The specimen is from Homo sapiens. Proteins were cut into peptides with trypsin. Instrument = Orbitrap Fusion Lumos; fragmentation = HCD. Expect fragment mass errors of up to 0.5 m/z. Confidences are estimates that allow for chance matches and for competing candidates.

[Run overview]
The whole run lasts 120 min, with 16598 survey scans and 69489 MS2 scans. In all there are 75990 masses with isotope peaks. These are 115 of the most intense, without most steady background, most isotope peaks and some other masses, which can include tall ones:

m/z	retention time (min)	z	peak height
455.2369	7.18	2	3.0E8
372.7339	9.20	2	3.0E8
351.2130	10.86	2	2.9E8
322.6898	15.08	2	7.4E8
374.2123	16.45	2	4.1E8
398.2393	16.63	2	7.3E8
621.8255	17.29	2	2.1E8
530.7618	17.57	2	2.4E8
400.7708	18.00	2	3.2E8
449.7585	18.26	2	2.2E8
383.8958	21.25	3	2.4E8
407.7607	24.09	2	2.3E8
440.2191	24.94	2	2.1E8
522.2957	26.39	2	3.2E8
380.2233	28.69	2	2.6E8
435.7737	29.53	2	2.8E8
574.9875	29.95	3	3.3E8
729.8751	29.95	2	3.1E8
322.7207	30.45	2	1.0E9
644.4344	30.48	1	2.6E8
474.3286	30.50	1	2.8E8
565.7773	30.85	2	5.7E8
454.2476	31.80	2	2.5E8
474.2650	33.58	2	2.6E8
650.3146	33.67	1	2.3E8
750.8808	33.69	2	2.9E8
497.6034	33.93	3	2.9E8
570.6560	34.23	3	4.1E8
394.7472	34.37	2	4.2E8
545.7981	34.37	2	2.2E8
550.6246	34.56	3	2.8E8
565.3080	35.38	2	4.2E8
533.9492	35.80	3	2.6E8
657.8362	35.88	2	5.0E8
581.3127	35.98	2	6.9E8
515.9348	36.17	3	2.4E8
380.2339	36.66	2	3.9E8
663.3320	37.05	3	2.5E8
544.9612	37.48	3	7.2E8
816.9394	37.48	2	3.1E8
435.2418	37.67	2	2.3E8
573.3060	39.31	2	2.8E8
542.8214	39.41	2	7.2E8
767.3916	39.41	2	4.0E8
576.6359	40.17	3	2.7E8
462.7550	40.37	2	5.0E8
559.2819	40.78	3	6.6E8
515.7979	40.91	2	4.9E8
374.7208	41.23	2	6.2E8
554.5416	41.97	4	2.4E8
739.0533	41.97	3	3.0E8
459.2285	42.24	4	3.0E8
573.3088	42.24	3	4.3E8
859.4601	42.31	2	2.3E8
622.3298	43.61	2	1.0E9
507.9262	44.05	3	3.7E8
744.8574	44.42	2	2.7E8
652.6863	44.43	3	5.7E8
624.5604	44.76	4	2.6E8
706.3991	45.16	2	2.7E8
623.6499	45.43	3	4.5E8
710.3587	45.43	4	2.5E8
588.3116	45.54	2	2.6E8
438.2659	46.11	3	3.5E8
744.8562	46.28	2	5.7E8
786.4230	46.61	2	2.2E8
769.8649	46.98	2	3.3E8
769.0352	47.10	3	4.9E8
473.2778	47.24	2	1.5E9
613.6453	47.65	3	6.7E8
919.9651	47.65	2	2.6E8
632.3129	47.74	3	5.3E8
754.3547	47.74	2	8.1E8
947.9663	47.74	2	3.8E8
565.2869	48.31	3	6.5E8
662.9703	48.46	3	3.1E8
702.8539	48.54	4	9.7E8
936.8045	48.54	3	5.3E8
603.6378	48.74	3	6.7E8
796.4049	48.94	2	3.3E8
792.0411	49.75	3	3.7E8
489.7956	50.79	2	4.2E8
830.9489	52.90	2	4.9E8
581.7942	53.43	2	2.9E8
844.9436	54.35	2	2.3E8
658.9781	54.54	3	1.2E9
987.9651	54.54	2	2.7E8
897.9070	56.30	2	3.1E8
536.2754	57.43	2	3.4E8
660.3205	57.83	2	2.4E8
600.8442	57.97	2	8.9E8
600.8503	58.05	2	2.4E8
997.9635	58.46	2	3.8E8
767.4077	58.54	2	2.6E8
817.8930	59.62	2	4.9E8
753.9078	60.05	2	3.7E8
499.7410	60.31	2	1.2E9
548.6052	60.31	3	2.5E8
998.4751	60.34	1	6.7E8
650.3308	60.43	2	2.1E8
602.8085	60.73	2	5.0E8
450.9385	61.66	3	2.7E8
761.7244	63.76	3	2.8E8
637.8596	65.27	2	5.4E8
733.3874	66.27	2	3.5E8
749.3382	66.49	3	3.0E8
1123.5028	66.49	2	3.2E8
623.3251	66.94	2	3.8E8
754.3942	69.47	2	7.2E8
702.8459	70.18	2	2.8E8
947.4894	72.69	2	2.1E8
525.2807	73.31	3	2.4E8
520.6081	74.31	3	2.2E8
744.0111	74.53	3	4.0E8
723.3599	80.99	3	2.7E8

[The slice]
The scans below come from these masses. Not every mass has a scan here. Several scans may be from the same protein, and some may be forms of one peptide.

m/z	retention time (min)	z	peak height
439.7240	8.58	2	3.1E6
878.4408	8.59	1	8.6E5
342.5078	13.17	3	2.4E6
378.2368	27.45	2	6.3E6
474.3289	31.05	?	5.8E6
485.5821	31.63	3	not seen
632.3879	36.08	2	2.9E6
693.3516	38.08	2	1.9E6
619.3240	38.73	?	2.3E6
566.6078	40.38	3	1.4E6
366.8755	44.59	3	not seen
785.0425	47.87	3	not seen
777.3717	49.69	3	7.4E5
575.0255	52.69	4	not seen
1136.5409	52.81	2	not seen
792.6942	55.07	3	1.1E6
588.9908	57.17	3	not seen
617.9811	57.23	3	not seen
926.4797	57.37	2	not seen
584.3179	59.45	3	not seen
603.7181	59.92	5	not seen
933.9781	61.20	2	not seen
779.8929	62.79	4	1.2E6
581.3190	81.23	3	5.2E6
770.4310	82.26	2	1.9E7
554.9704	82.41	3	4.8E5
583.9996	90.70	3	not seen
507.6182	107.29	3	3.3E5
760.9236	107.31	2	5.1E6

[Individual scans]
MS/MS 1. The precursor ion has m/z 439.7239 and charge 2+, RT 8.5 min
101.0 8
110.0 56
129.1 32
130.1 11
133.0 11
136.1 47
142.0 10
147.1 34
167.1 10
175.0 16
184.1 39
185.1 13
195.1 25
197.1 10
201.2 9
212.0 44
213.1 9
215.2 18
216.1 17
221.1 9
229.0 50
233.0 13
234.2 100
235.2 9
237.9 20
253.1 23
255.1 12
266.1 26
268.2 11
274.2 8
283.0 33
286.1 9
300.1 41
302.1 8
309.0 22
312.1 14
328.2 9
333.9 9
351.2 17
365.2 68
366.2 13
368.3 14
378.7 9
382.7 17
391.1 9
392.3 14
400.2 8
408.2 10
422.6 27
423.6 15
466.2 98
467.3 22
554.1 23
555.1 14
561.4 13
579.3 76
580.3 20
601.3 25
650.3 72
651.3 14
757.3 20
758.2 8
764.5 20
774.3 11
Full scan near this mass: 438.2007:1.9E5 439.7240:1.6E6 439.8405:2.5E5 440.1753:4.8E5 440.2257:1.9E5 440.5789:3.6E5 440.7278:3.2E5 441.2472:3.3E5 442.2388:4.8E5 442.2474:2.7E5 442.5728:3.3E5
Labelled peaks: 129.1 y1-H2O, 147.1 y1, 201.2 a2, 212.0 b2-NH3, 229.0 b2, 234.2 y2, 283.0 b3-NH3, 300.1 b3, 365.2 y3, 366.2 y3 13C, 382.7 y7 2+, 466.2 y4, 467.3 y4 13C, 561.4 y5-H2O, 579.3 y5, 580.3 y5 13C, 650.3 y6, 651.3 y6 13C, 764.5 y7
Best hit: NNALTMSK
Posterior probability: 0.99
Source protein: Nebulin (NEB, P20929)

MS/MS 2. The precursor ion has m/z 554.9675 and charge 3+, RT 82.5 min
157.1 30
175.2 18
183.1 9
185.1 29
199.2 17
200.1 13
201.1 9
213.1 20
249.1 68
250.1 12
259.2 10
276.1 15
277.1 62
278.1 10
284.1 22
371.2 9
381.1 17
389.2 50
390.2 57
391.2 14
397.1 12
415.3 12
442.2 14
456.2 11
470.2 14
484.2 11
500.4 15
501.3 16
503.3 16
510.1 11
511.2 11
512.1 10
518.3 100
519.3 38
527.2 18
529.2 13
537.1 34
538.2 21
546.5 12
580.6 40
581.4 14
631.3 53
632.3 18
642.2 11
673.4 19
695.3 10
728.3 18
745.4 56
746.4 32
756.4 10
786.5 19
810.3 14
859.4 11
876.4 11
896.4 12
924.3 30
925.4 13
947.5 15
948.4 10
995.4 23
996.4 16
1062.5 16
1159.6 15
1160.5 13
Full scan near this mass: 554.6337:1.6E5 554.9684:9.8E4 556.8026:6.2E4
Labelled peaks: 157.1 y1-H2O, 175.2 y1, 249.1 a2, 259.2 b2-H2O or y2-NH3, 276.1 y2, 277.1 b2, 371.2 y3-H2O, 389.2 y3, 390.2 b3, 391.2 b3 13C, 503.3 b4, 518.3 y4, 519.3 y4 13C, 580.6 y10 2+, 631.3 y5, 632.3 y5 13C, 745.4 y6, 746.4 y6 13C, 786.5 b7, 859.4 y7-NH3, 876.4 y7, 947.5 y8, 948.4 y8 13C, 1062.5 y9, 1159.6 y10, 1160.5 y10 13C
Best hit: YILLPDAMNIELTR picked at isotope +1
Posterior probability: 0.90
Source protein: Nebulin (NEB, P20929)

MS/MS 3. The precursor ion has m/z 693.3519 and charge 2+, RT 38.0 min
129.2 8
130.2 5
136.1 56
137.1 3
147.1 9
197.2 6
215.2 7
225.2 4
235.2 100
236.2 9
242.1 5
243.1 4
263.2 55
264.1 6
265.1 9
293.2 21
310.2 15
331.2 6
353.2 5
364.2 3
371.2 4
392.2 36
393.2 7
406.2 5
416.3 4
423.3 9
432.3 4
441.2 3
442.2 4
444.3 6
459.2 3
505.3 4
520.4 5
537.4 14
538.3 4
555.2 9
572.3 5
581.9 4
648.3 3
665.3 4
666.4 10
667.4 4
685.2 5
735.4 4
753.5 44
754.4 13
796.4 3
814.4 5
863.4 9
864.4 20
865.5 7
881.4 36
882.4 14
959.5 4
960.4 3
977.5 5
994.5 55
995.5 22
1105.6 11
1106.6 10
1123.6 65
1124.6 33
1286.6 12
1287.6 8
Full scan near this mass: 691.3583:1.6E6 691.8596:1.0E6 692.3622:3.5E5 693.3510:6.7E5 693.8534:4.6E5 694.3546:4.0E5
Labelled peaks: 129.2 y1-H2O, 136.1 immonium Y, 147.1 y1, 235.2 a2, 263.2 b2, 293.2 y2-NH3, 310.2 y2, 364.2 a3, 392.2 b3, 393.2 b3 13C, 406.2 y3-NH3, 423.3 y3, 432.3 y7-H2O 2+, 441.2 y7 2+, 505.3 b4, 520.4 y4-NH3, 537.4 y4, 538.3 y4 13C, 648.3 y5-H2O, 666.4 y5, 667.4 y5 13C, 735.4 y6-H2O, 753.5 y6, 754.4 y6 13C, 863.4 y7-H2O, 864.4 y7-NH3, 865.5 y7-NH3 13C, 881.4 y7, 882.4 y7 13C, 977.5 y8-NH3, 994.5 y8, 995.5 y8 13C, 1105.6 y9-H2O, 1123.6 y9, 1124.6 y9 13C, 1286.6 y10, 1287.6 y10 13C
Best hit: VYELQSENLYK
Posterior probability: 0.99
Source protein: Nebulin (NEB, P20929)

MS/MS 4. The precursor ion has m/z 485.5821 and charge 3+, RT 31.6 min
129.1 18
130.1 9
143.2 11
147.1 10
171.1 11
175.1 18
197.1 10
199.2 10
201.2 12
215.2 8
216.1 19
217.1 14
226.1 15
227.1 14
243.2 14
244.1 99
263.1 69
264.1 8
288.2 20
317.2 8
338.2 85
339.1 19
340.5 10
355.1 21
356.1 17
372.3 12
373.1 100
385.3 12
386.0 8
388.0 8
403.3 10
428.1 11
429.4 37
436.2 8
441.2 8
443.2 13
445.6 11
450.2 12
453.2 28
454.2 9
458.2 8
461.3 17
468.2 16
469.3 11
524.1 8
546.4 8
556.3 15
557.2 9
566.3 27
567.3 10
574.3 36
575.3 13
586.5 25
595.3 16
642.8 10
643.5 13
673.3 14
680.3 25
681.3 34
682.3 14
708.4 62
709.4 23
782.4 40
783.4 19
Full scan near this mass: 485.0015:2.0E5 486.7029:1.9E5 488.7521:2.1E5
Labelled peaks: 175.1 y1, 338.2 y2, 436.2 y3-NH3 or b8-H2O 2+, 441.2 y7 2+, 443.2 b4-H2O, 453.2 y3, 454.2 y3 13C, 461.3 b4, 546.4 a5, 556.3 b5-H2O, 566.3 y4, 567.3 y4 13C, 574.3 b5, 575.3 b5 13C, 673.3 b6, 681.3 y5, 682.3 y5 13C, 782.4 y6, 783.4 y6 13C
Best hit: KCQTLVTDIDYR
Posterior probability: 0.99
Source protein: Nebulin (NEB, P20929)

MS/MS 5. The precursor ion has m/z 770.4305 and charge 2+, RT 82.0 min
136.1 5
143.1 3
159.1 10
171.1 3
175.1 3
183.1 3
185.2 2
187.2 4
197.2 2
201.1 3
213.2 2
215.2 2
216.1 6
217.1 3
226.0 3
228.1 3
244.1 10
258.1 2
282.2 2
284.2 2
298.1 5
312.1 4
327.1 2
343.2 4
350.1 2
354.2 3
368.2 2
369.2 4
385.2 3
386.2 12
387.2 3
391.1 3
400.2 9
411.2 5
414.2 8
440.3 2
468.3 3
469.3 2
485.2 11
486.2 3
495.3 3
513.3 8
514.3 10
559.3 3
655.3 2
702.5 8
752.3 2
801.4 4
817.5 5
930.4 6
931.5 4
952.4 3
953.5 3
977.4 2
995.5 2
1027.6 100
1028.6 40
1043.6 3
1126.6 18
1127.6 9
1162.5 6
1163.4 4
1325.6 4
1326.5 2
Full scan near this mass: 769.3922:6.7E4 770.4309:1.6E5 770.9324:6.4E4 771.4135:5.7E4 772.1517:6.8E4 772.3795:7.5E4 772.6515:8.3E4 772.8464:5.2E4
Labelled peaks: 143.1 a2, 159.1 immonium W, 171.1 b2, 175.1 y1, 228.1 b3, 386.2 a4, 400.2 y7-H2O 2+, 414.2 b4, 485.2 a5 or y4-NH3, 495.3 b5-H2O, 513.3 b5, 514.3 y9 2+, 702.5 y6, 817.5 y7, 930.4 y8, 931.5 y8 13C, 1027.6 y9, 1028.6 y9 13C, 1126.6 y10, 1127.6 y10 13C
Best hit: GIGWVPIDSLEVVR
Posterior probability: 0.99
Source protein: Nebulin (NEB, P20929)

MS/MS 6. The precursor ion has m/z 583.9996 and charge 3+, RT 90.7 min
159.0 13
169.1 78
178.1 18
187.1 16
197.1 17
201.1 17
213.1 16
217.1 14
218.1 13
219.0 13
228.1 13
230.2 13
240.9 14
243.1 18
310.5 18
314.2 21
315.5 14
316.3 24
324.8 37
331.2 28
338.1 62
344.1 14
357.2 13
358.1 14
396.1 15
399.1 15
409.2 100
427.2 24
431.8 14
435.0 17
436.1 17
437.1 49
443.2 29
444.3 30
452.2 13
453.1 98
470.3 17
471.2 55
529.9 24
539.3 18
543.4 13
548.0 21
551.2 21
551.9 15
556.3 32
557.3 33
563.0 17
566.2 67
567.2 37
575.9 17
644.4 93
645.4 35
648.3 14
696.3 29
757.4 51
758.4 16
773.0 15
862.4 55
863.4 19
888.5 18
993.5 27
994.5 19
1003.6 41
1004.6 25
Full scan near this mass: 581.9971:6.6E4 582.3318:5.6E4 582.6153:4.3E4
Labelled peaks: 201.1 y2-NH3, 213.1 b2-NH3, 230.2 b2, 314.2 y3-NH3, 324.8 b6 2+, 331.2 y3, 431.8 b8 2+, 444.3 y4, 539.3 y5-H2O, 557.3 y5, 644.4 y6, 645.4 y6 13C, 648.3 b6, 757.4 y7, 758.4 y7 13C, 862.4 b8, 863.4 b8 13C, 888.5 y8, 993.5 b9, 994.5 b9 13C, 1003.6 y9, 1004.6 y9 13C
Best hit: TKFSSPVDMLSILLAK
Posterior probability: 0.99
Source protein: Nebulin (NEB, P20929)

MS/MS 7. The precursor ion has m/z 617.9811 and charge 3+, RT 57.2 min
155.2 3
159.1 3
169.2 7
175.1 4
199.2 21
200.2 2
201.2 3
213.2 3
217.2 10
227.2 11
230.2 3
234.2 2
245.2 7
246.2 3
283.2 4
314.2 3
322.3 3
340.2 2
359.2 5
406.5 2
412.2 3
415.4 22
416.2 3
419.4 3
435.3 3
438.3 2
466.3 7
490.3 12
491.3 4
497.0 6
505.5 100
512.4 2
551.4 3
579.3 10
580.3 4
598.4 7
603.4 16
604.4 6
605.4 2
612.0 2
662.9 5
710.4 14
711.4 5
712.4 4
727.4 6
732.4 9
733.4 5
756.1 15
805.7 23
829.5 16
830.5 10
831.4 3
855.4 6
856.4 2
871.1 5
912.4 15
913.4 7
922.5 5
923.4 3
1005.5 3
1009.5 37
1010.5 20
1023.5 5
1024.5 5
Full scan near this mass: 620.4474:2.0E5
Labelled peaks: 175.1 y1, 213.2 b2-NH3, 230.2 b2, 359.2 y3, 415.4 y7 2+, 466.3 b4, 490.3 y4, 491.3 y4 13C, 512.4 b9 2+, 579.3 b5, 580.3 b5 13C, 603.4 y5, 604.4 y5 13C, 710.4 b6, 711.4 b6 13C, 732.4 y6, 733.4 y6 13C, 829.5 y7, 830.5 y7 13C, 922.5 b8, 923.4 b8 13C, 1005.5 b9-H2O, 1023.5 b9
Best hit: TQVHIMPDTPEIMLAR
Posterior probability: 0.90
Source protein: Nebulin (NEB, P20929)

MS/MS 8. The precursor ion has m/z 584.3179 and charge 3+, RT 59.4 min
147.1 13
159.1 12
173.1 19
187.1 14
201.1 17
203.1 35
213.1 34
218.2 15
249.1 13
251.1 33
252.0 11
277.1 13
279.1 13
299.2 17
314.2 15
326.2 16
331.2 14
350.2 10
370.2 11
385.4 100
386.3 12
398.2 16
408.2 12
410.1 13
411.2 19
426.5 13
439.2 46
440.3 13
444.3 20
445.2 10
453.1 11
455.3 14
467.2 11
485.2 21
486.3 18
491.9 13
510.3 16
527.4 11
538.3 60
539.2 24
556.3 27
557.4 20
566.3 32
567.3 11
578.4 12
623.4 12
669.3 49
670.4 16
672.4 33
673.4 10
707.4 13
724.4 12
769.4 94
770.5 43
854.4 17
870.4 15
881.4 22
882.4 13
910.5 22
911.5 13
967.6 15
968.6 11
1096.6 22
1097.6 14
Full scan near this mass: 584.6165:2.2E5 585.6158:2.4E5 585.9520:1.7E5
Labelled peaks: 147.1 y1, 201.1 y2-NH3, 218.2 y2, 314.2 y3-NH3, 331.2 y3, 385.4 y7 2+, 411.2 a4, 439.2 b4, 440.3 b4 13C, 444.3 y4, 491.9 b9 2+, 510.3 a5, 538.3 b5, 539.2 b5 13C, 557.4 y5, 578.4 prec-H2O 3+, 669.3 b6, 670.4 b6 13C, 672.4 y6, 673.4 y6 13C, 769.4 y7, 770.5 y7 13C, 870.4 y8, 881.4 b8, 882.4 b8 13C, 967.6 y9-H2O, 968.6 y9-H2O 13C
Best hit: TSIHVMPDTPDILLAK
Posterior probability: 0.99
Source protein: Nebulin (NEB, P20929)

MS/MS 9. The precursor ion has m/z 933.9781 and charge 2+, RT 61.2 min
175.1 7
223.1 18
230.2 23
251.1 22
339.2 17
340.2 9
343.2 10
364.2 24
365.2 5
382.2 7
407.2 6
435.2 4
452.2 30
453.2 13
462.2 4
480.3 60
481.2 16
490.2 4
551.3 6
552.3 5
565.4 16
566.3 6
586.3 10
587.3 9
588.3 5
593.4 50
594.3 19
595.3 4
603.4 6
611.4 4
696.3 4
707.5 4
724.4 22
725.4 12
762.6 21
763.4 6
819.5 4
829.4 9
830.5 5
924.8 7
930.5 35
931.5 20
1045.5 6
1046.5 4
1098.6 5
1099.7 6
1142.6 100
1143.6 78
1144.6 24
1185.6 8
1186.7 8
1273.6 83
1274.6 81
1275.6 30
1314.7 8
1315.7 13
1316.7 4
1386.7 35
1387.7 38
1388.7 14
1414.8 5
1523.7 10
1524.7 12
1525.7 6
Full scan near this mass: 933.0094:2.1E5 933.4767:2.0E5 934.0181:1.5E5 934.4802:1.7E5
Labelled peaks: 175.1 y1, 230.2 b2, 343.2 b3, 452.2 a4, 462.2 b4-H2O, 480.3 b4, 481.2 b4 13C, 490.2 y4, 565.4 a5, 586.3 y5-NH3, 593.4 b5, 594.3 b5 13C, 603.4 y5, 696.3 a6, 724.4 b6, 725.4 b6 13C, 762.6 y13 2+, 829.4 y7, 830.5 y7 13C, 930.5 y8, 931.5 y8 13C, 1045.5 y9, 1046.5 y9 13C, 1142.6 y10, 1143.6 y10 13C, 1273.6 y11, 1274.6 y11 13C, 1386.7 y12, 1523.7 y13, 1524.7 y13 13C
Best hit: TQIHIMPDTPEIMLAR picked at isotope +1
Posterior probability: 0.35
Source protein: Nebulin (NEB, P20929), if the peptide is right

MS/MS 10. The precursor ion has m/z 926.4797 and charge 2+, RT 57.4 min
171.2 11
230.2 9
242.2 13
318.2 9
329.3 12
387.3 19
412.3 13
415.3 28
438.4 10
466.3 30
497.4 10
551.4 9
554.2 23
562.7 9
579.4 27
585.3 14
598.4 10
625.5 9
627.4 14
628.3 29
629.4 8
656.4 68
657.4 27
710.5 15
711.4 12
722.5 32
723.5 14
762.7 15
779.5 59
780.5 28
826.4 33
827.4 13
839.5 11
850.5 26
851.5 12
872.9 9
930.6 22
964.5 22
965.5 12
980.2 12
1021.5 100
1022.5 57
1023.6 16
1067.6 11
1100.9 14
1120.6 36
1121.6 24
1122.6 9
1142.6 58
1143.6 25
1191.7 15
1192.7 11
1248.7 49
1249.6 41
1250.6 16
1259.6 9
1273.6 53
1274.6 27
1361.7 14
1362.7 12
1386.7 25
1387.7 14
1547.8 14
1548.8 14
The same neutral mass as scan 7, in a different charge state and at about the same time. The peaks in common include that scan's b2, b4, b5, b6 and b9.
Labelled peaks: 230.2 b2, 329.3 b3, 438.4 a4, 466.3 b4, 551.4 a5, 579.4 b5, 585.3 y5-H2O, 625.5 b11 2+, 710.5 b6, 762.7 y13 2+, 779.5 a7, 839.5 b15 2+, 930.6 y8, 1023.6 b9, 1120.6 b10, 1121.6 b10 13C, 1142.6 y10, 1143.6 y10 13C, 1273.6 y11, 1274.6 y11 13C, 1386.7 y12, 1387.7 y12 13C
Best hit: TQVHIMPDTPEIMLAR
Posterior probability: 0.99
Source protein: Nebulin (NEB, P20929)

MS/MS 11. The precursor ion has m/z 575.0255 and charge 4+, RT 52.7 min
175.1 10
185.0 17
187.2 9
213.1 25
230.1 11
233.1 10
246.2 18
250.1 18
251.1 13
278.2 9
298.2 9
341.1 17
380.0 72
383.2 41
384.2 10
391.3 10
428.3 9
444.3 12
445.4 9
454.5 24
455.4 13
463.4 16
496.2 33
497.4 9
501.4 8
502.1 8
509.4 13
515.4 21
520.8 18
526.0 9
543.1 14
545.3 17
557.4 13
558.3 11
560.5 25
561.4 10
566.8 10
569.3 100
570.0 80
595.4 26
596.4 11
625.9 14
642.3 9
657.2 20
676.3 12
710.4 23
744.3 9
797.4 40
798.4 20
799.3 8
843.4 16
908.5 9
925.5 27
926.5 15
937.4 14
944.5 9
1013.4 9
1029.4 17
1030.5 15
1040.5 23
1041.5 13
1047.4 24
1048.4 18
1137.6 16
Labelled peaks: 175.1 y1, 246.2 y2, 250.1 a2, 278.2 b2, 298.2 y5 2+, 380.0 y10 3+, 383.2 y3, 384.2 y3 13C, 391.3 b3, 463.4 y8 2+, 496.2 y4, 520.8 y9 2+, 569.3 y10 2+, 595.4 y5, 596.4 y5 13C, 625.9 y11 2+, 657.2 b5, 710.4 y6, 797.4 y7, 798.4 y7 13C, 843.4 b6, 925.5 y8, 926.5 y8 13C, 944.5 b7, 1029.4 b8-H2O, 1040.5 y9, 1041.5 y9 13C, 1047.4 b8, 1048.4 b8 13C, 1137.6 y10
Best hit: NYLHEWTCLPDQSDVIHAR
Posterior probability: 0.99
Source protein: Nebulin (NEB, P20929)

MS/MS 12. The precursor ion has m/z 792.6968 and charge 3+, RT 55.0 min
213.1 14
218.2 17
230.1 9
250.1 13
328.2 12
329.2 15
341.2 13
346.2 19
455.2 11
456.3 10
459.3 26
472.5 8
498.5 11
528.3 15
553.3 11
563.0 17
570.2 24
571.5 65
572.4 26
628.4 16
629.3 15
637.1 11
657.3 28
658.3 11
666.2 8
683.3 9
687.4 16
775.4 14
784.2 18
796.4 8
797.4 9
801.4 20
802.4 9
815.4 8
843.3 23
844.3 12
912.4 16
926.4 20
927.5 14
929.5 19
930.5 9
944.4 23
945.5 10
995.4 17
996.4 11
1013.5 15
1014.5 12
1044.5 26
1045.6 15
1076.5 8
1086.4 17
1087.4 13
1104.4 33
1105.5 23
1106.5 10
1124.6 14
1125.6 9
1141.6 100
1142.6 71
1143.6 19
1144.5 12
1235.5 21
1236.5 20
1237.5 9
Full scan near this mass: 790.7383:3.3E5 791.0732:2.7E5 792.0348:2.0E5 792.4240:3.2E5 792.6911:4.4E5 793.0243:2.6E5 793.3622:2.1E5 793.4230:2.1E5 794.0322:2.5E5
Labelled peaks: 218.2 y2, 230.1 y4 2+, 250.1 a2, 328.2 y3-H2O, 329.2 b5 2+ or y3-NH3, 346.2 y3, 459.3 y4, 528.3 b4, 571.5 y10 2+, 572.4 y5, 637.1 y11 2+, 657.3 b5, 658.3 b5 13C, 687.4 y6, 801.4 y7, 802.4 y7 13C, 815.4 a6, 843.3 b6, 844.3 b6 13C, 912.4 y8-NH3, 926.4 b7-H2O, 927.5 b7-H2O 13C, 929.5 y8, 930.5 y8 13C, 944.4 b7, 945.5 b7 13C, 1044.5 y9, 1045.6 y9 13C, 1076.5 a8, 1086.4 b8-H2O, 1104.4 b8, 1105.5 b8 13C, 1124.6 y10-NH3, 1125.6 y10-NH3 13C, 1141.6 y10, 1142.6 y10 13C, 1235.5 b9, 1236.5 b9 13C
Best hit: NYLHEWTC[Carbamidomethyl]MPDQNDIIQAK
Posterior probability: 0.99
Source protein: Nebulin (NEB, P20929)

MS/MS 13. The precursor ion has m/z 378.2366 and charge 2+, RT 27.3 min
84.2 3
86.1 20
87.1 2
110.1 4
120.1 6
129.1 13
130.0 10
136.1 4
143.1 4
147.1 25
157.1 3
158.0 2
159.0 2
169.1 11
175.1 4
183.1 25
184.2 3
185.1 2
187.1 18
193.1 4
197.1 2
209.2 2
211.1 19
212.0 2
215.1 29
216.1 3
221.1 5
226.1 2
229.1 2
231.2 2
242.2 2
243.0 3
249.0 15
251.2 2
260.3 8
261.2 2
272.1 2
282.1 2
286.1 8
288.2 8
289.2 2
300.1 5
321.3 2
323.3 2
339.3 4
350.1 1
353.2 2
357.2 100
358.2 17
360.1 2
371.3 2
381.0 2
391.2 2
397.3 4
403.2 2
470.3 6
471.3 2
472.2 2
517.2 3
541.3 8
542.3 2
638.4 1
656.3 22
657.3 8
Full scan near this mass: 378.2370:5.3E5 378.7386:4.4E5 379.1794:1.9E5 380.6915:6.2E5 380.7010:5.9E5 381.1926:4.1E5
Labelled peaks: 86.1 immonium L/I, 129.1 y1-H2O, 147.1 y1, 187.1 a2, 215.1 b2, 260.3 y2, 286.1 b3, 339.3 y3-H2O, 357.2 y3, 358.2 y3 13C, 470.3 y4, 471.3 y4 13C, 541.3 y5, 542.3 y5 13C, 656.3 y6, 657.3 y6 13C
Best hit: VDAIPIK
Posterior probability: 0.99
Source protein: Nebulin (NEB, P20929)

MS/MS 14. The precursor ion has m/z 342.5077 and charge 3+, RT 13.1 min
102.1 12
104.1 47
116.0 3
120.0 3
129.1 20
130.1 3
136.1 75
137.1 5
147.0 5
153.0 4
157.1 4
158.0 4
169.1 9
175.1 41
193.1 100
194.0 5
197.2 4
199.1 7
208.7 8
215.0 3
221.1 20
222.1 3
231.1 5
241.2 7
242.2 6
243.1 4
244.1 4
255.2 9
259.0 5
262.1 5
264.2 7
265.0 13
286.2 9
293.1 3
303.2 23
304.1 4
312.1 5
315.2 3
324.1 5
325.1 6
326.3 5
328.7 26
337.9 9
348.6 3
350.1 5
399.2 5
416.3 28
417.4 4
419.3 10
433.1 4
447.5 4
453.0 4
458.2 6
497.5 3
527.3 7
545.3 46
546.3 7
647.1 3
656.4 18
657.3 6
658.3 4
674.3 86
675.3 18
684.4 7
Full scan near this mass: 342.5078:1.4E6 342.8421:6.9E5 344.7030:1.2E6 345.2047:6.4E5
Labelled peaks: 104.1 immonium M, 136.1 immonium Y, 157.1 y1-H2O, 175.1 y1, 286.2 y2-NH3, 303.2 y2, 324.1 a3, 328.7 y5-H2O 2+, 337.9 y5 2+, 399.2 y3-NH3, 416.3 y3, 417.4 y3 13C, 419.3 y6 2+, 545.3 y4, 546.3 y4 13C, 656.4 y5-H2O, 674.3 y5, 675.3 y5 13C
Best hit: MGYEELKR
Posterior probability: 0.99
Source protein: Nebulin (NEB, P20929)

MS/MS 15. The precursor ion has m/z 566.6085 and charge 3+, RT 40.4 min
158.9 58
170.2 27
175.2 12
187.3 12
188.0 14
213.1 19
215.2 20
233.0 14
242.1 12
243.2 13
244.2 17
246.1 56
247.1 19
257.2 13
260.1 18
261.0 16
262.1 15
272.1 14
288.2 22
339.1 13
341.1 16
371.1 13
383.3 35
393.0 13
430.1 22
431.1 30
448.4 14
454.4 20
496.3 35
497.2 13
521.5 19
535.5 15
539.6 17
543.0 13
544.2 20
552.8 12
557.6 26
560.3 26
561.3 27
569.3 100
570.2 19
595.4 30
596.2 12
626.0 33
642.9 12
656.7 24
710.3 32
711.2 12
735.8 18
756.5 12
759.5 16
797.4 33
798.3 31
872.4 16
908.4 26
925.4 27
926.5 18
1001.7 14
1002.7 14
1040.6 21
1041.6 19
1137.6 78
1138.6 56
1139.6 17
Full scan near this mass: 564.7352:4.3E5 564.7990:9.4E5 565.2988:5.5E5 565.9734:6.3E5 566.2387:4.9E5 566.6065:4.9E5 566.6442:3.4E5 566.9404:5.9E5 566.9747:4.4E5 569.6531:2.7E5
Relative to scan 11, this peptide measures about 599.27 Da lighter. Recurring here: scan 11's y5, y6, y7, y8, y9, y10, y10 2+ and y11 2+.
Labelled peaks: 158.9 immonium W, 175.2 y1, 246.1 y2, 260.1 a2, 288.2 b2, 383.3 y3, 430.1 b3-H2O, 454.4 y8-H2O 2+, 496.3 y4, 497.2 y4 13C, 561.3 b4, 569.3 y10 2+, 595.4 y5, 626.0 y11 2+, 710.3 y6, 711.2 y6 13C, 756.5 y13 2+, 797.4 y7, 925.4 y8, 926.5 y8 13C, 1040.6 y9, 1137.6 y10, 1138.6 y10 13C
Best hit: WTC[Carbamidomethyl]LPDQSDVIHAR
Posterior probability: 0.99
Source protein: Nebulin (NEB, P20929)

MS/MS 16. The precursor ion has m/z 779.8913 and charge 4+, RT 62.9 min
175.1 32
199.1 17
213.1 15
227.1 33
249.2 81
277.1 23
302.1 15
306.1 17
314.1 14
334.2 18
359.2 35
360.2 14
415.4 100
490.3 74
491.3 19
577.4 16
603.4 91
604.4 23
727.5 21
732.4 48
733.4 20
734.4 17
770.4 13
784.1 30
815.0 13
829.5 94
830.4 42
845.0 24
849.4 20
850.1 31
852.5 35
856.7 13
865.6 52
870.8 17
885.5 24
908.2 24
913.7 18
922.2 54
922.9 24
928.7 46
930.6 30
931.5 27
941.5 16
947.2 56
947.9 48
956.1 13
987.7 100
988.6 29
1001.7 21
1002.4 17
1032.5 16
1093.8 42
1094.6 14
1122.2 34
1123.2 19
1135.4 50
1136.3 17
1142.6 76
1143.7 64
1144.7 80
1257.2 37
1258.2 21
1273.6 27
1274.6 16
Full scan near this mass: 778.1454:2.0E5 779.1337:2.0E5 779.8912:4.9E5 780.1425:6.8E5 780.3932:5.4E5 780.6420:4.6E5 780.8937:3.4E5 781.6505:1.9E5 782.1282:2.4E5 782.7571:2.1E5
Labelled peaks: 175.1 y1, 249.2 a2, 277.1 b2, 302.1 y5 2+, 359.2 y3, 415.4 y7 2+, 490.3 y4, 491.3 y4 13C, 603.4 y5, 604.4 y5 13C, 732.4 y6, 733.4 y6 13C, 829.5 y7, 830.4 y7 13C, 913.7 b15-H2O 2+ or y23 3+, 922.2 b15 2+, 930.6 y8, 1093.8 b18 2+, 1142.6 y10, 1143.7 y10 13C, 1144.7 b19 2+, 1273.6 y11, 1274.6 y11 13C
Best hit: LYTEAWDKDKTQ[Deamidated]IHIMPDTPEIMLAR
Posterior probability: 0.45
Alternatives: LYTEAWDKDKTQIHIMPDTPEIMLAR picked at isotope +1 - 0.40
Source protein: Nebulin (NEB, P20929)

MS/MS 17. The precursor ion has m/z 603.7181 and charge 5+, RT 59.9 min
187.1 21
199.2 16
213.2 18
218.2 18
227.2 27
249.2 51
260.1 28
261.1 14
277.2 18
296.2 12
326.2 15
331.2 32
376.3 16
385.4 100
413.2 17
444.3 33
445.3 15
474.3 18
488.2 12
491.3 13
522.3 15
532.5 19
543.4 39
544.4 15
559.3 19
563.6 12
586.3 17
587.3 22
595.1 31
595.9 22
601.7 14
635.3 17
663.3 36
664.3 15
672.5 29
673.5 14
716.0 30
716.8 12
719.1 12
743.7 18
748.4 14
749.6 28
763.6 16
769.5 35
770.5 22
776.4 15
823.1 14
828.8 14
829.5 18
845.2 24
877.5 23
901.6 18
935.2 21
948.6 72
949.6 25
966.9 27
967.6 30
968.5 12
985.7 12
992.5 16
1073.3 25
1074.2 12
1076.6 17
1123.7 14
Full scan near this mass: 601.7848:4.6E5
Labelled peaks: 218.2 y2, 249.2 a2, 277.2 b2, 331.2 y3, 385.4 y7 2+, 444.3 y4, 543.4 y5, 544.4 y5 13C, 672.5 y6, 673.5 y6 13C, 769.5 y7, 770.5 y7 13C, 776.4 b13 2+, 845.2 b14 2+, 901.6 b15 2+, 985.7 y9, 1073.3 b18 2+, 1123.7 b19 2+
Best hit: LYTEAWDKDKTTVHIMPDTPEVLLAK
Posterior probability: 0.99
Source protein: Nebulin (NEB, P20929)

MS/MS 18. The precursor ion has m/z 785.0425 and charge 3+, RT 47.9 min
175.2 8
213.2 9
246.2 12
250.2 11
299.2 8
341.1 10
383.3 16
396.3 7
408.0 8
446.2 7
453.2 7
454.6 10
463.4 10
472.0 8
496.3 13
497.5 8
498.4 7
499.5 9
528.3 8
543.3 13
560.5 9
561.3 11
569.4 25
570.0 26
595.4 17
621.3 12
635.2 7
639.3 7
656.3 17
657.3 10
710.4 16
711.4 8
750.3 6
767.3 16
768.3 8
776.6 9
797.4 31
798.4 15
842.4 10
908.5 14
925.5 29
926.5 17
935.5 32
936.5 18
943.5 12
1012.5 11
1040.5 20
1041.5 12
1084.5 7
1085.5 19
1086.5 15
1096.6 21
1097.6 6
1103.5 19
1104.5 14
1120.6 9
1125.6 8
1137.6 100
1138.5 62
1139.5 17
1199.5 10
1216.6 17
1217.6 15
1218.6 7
Relative to scan 15, this peptide measures about 655.30 Da heavier. Shared peaks include that scan's y4, y5, y6, y7, y8, y9, y10 and y10 2+. Moved by the same mass: that scan's b2 to 943.5 (b7 here), b4 to 1216.6 (b9 here).
Labelled peaks: 175.2 y1, 246.2 y2, 250.2 a2, 383.3 y3, 463.4 y8 2+ or b7-H2O 2+, 496.3 y4, 528.3 b4, 560.5 y10-H2O 2+, 569.4 y10 2+, 595.4 y5, 639.3 b5-NH3, 656.3 b5, 710.4 y6, 711.4 y6 13C, 797.4 y7, 798.4 y7 13C, 842.4 b6, 908.5 y8-NH3, 925.5 y8, 943.5 b7, 1040.5 y9, 1041.5 y9 13C, 1085.5 b8-H2O, 1103.5 b8, 1104.5 b8 13C, 1137.6 y10, 1138.5 y10 13C, 1216.6 b9, 1217.6 b9 13C
Best hit: NYLHQWTC[Carbamidomethyl]LPDQSDVIHAR
Posterior probability: 0.99
Source protein: Nebulin (NEB, P20929)

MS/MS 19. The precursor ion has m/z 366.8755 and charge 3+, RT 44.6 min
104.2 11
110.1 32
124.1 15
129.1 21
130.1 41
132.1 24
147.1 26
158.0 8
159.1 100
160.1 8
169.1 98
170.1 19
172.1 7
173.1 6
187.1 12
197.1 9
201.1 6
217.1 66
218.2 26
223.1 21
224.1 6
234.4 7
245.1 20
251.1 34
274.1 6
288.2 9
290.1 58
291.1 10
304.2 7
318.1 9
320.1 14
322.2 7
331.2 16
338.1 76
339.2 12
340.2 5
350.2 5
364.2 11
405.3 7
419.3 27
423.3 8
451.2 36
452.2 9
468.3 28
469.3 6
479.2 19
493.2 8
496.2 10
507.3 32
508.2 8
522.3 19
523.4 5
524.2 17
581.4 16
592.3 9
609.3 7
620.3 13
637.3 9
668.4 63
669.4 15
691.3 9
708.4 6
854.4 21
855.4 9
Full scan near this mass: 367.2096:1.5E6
Labelled peaks: 110.1 immonium H, 130.1 y1-NH3, 147.1 y1, 159.1 immonium W, 201.1 y2-NH3, 217.1 a2, 218.2 y2, 245.1 b2, 331.2 y3, 468.3 y4, 469.3 y4 13C, 493.2 y8 2+, 581.4 y5, 668.4 y6, 669.4 y6 13C, 854.4 y7, 855.4 y7 13C
Best hit: IMWSLHIAK
Posterior probability: 0.99
Source protein: Nebulin (NEB, P20929)

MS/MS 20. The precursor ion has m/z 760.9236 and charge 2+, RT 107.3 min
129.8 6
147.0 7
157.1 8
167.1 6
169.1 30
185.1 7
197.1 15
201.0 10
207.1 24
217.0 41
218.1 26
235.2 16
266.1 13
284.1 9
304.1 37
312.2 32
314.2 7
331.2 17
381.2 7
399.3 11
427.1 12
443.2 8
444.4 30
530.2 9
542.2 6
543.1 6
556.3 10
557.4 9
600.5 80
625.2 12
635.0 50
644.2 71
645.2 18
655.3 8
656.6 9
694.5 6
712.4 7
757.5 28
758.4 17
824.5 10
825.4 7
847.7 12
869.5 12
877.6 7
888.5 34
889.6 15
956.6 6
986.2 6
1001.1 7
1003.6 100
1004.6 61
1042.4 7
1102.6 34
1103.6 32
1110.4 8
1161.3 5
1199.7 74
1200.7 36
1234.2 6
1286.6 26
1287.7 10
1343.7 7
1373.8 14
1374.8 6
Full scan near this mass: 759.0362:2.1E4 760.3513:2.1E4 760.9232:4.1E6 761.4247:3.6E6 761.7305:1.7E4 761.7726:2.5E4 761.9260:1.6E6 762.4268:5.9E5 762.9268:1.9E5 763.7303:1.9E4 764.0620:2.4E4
Against scan 6, this peptide measures about 229.14 Da lighter. Recurring here: that scan's y3, y4, y5, y7, y8 and y9.
Labelled peaks: 147.0 y1, 201.0 y2-NH3, 207.1 a2, 217.0 b2-H2O, 218.1 y2, 235.2 b2, 304.1 b3-H2O, 314.2 y3-NH3, 331.2 y3, 444.4 y4, 557.4 y5, 600.5 y11 2+, 635.0 y12-H2O 2+, 644.2 y6 or y12 2+, 757.5 y7, 758.4 y7 13C, 877.6 b8, 888.5 y8, 889.6 y8 13C, 1003.6 y9, 1004.6 y9 13C, 1102.6 y10, 1199.7 y11, 1200.7 y11 13C, 1286.6 y12, 1287.7 y12 13C, 1373.8 y13
Best hit: FSSPVDMLSILLAK
Posterior probability: 0.99
Source protein: Nebulin (NEB, P20929)

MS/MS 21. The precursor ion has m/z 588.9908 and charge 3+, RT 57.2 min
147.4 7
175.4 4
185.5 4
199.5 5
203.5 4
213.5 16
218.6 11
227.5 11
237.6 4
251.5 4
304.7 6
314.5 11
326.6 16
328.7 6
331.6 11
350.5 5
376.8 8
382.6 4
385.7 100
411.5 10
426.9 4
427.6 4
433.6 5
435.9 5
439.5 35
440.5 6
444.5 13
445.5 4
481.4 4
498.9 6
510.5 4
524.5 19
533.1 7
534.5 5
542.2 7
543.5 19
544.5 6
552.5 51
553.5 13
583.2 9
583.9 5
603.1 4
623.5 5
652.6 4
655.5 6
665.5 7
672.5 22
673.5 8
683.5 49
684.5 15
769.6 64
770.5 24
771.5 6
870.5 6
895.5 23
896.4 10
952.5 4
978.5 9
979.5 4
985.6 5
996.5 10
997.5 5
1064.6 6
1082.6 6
Compared with scan 17, the neutral mass is about 1249.60 Da lighter. Recurring here: that scan's y3, y4, y5, y6, y7 and y7 2+. Moved by the same mass, divided by the ion's charge: scan 17's b19 2+ to 498.9 (b9 2+ here).
Labelled peaks: 331.6 y3, 385.7 y7 2+, 411.5 a4, 435.9 y8 2+, 439.5 b4 or b8-H2O 2+, 444.5 y4, 445.5 y4 13C, 498.9 b9 2+, 524.5 a5, 534.5 b5-H2O, 543.5 y5, 544.5 y5 13C, 552.5 b5, 553.5 b5 13C, 583.2 prec-H2O 3+, 665.5 b6-H2O, 672.5 y6, 673.5 y6 13C, 683.5 b6, 684.5 b6 13C, 769.6 y7, 770.5 y7 13C, 895.5 b8, 896.4 b8 13C, 996.5 b9, 997.5 b9 13C
Best hit: TTVHIMPDTPEVLLAK
Posterior probability: 0.99
Source protein: Nebulin (NEB, P20929)

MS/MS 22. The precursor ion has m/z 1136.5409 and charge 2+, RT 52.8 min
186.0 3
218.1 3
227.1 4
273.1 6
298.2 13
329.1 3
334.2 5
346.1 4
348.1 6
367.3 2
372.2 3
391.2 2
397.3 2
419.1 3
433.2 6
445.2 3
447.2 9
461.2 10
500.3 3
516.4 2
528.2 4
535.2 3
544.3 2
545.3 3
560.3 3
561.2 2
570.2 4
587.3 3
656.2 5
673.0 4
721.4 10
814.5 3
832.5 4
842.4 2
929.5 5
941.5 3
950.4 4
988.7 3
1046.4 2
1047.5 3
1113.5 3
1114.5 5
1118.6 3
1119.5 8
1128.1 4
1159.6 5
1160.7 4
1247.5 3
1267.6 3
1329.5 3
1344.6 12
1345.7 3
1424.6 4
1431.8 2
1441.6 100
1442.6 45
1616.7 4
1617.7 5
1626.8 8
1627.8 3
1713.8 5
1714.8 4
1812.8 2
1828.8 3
Labelled peaks: 218.1 y2, 329.1 y3-NH3, 346.1 y3, 391.2 b3, 445.2 y4, 500.3 a4, 528.2 b4, 544.3 y5, 656.2 b5, 814.5 a6, 842.4 b6, 941.5 y16 2+, 1046.4 b8, 1113.5 y10, 1159.6 b9, 1160.7 b9 13C, 1616.7 y14, 1617.7 y14 13C
Best hit: NYLHQWTCLPDQNDVVQAK
Posterior probability: 0.90
Source protein: Nebulin (NEB, P20929)

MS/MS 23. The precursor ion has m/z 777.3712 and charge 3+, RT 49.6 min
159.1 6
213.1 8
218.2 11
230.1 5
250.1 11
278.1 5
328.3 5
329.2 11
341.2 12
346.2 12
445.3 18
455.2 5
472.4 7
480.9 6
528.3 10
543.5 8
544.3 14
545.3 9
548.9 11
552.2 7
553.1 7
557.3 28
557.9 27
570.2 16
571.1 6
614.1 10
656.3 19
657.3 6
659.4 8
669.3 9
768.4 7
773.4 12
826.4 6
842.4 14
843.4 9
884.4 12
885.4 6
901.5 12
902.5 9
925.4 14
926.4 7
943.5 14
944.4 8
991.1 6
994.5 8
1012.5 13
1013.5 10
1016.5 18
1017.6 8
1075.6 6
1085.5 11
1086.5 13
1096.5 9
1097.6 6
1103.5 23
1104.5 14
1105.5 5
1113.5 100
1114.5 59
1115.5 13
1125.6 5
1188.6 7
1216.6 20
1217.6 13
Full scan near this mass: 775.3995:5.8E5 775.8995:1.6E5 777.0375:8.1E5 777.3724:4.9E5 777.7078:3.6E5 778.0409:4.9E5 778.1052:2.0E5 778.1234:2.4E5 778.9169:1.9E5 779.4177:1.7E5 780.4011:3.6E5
Labelled peaks: 159.1 immonium W, 218.2 y2, 250.1 a2, 278.1 b2, 328.3 y3-H2O, 346.2 y3, 445.3 y4, 472.4 b7 2+, 528.3 b4, 544.3 y5, 552.2 b8 2+, 557.3 y10 2+, 614.1 y11 2+, 656.3 b5, 659.4 y6, 773.4 y7, 842.4 b6, 843.4 b6 13C, 884.4 y8-NH3 or b14-H2O 2+, 901.5 y8, 925.4 b7-H2O, 943.5 b7, 944.4 b7 13C, 1016.5 y9, 1017.6 y9 13C, 1075.6 a8, 1085.5 b8-H2O, 1086.5 b8-NH3, 1096.5 y10-NH3, 1097.6 y10-NH3 13C, 1103.5 b8, 1104.5 b8 13C, 1113.5 y10, 1114.5 y10 13C, 1216.6 b9, 1217.6 b9 13C
Best hit: NYLHQWTC[Carbamidomethyl]LPDQNDVVQAK picked at isotope +1
Posterior probability: 0.80
Alternatives: NYLHQWTC[Carbamidomethyl]LPDQ[Deamidated]NDVVQAK - 0.05
Source protein: Nebulin (NEB, P20929)

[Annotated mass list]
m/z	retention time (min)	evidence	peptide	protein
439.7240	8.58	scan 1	NNALTMSK	NEB
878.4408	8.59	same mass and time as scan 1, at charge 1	NNALTMSK	NEB
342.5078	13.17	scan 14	MGYEELKR	NEB
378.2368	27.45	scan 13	VDAIPIK	NEB
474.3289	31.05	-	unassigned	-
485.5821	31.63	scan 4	KCQTLVTDIDYR	NEB
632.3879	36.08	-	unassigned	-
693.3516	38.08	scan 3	VYELQSENLYK	NEB
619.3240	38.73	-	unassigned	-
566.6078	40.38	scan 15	WTC[Carbamidomethyl]LPDQSDVIHAR	NEB
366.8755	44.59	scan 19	IMWSLHIAK	NEB
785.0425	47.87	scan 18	NYLHQWTC[Carbamidomethyl]LPDQSDVIHAR	NEB
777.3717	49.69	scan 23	NYLHQWTC[Carbamidomethyl]LPDQNDVVQAK picked at isotope +1 (modification uncertain)	NEB
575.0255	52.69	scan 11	NYLHEWTCLPDQSDVIHAR	NEB
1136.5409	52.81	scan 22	NYLHQWTCLPDQNDVVQAK	NEB
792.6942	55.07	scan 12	NYLHEWTC[Carbamidomethyl]MPDQNDIIQAK	NEB
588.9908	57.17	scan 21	TTVHIMPDTPEVLLAK	NEB
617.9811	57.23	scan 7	TQVHIMPDTPEIMLAR	NEB
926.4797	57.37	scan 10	TQVHIMPDTPEIMLAR	NEB
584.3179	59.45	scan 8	TSIHVMPDTPDILLAK	NEB
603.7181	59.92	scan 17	LYTEAWDKDKTTVHIMPDTPEVLLAK	NEB
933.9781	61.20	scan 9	TQIHIMPDTPEIMLAR picked at isotope +1 (only a guess)	NEB, if the peptide is right
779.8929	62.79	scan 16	LYTEAWDKDKTQ[Deamidated]IHIMPDTPEIMLAR (uncertain)	NEB
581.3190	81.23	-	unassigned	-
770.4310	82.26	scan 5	GIGWVPIDSLEVVR	NEB
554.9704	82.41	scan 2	YILLPDAMNIELTR picked at isotope +1	NEB
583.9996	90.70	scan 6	TKFSSPVDMLSILLAK	NEB
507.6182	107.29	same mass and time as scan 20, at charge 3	FSSPVDMLSILLAK	NEB
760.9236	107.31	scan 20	FSSPVDMLSILLAK	NEB

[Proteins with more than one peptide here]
- Scans 1, 2, 3, 4, 5, 6, 7, 8, 10, 11, 12, 13, 14, 15, 16, 17, 18, 19, 20, 21, 22 and 23: 20 peptides of Nebulin (NEB, P20929). These scans cover residues 2144-2157, 2383-2401, 2403-2413, 2517-2524, 2531-2537, 2626-2644, 2722-2747, 2965-2990, 3112-3130, 3461-3476, 3546-3554, 3636-3649, 3928-3935, 3947-3962 and 4056-4102 of its 8525 residues. Scan 9 may belong here too.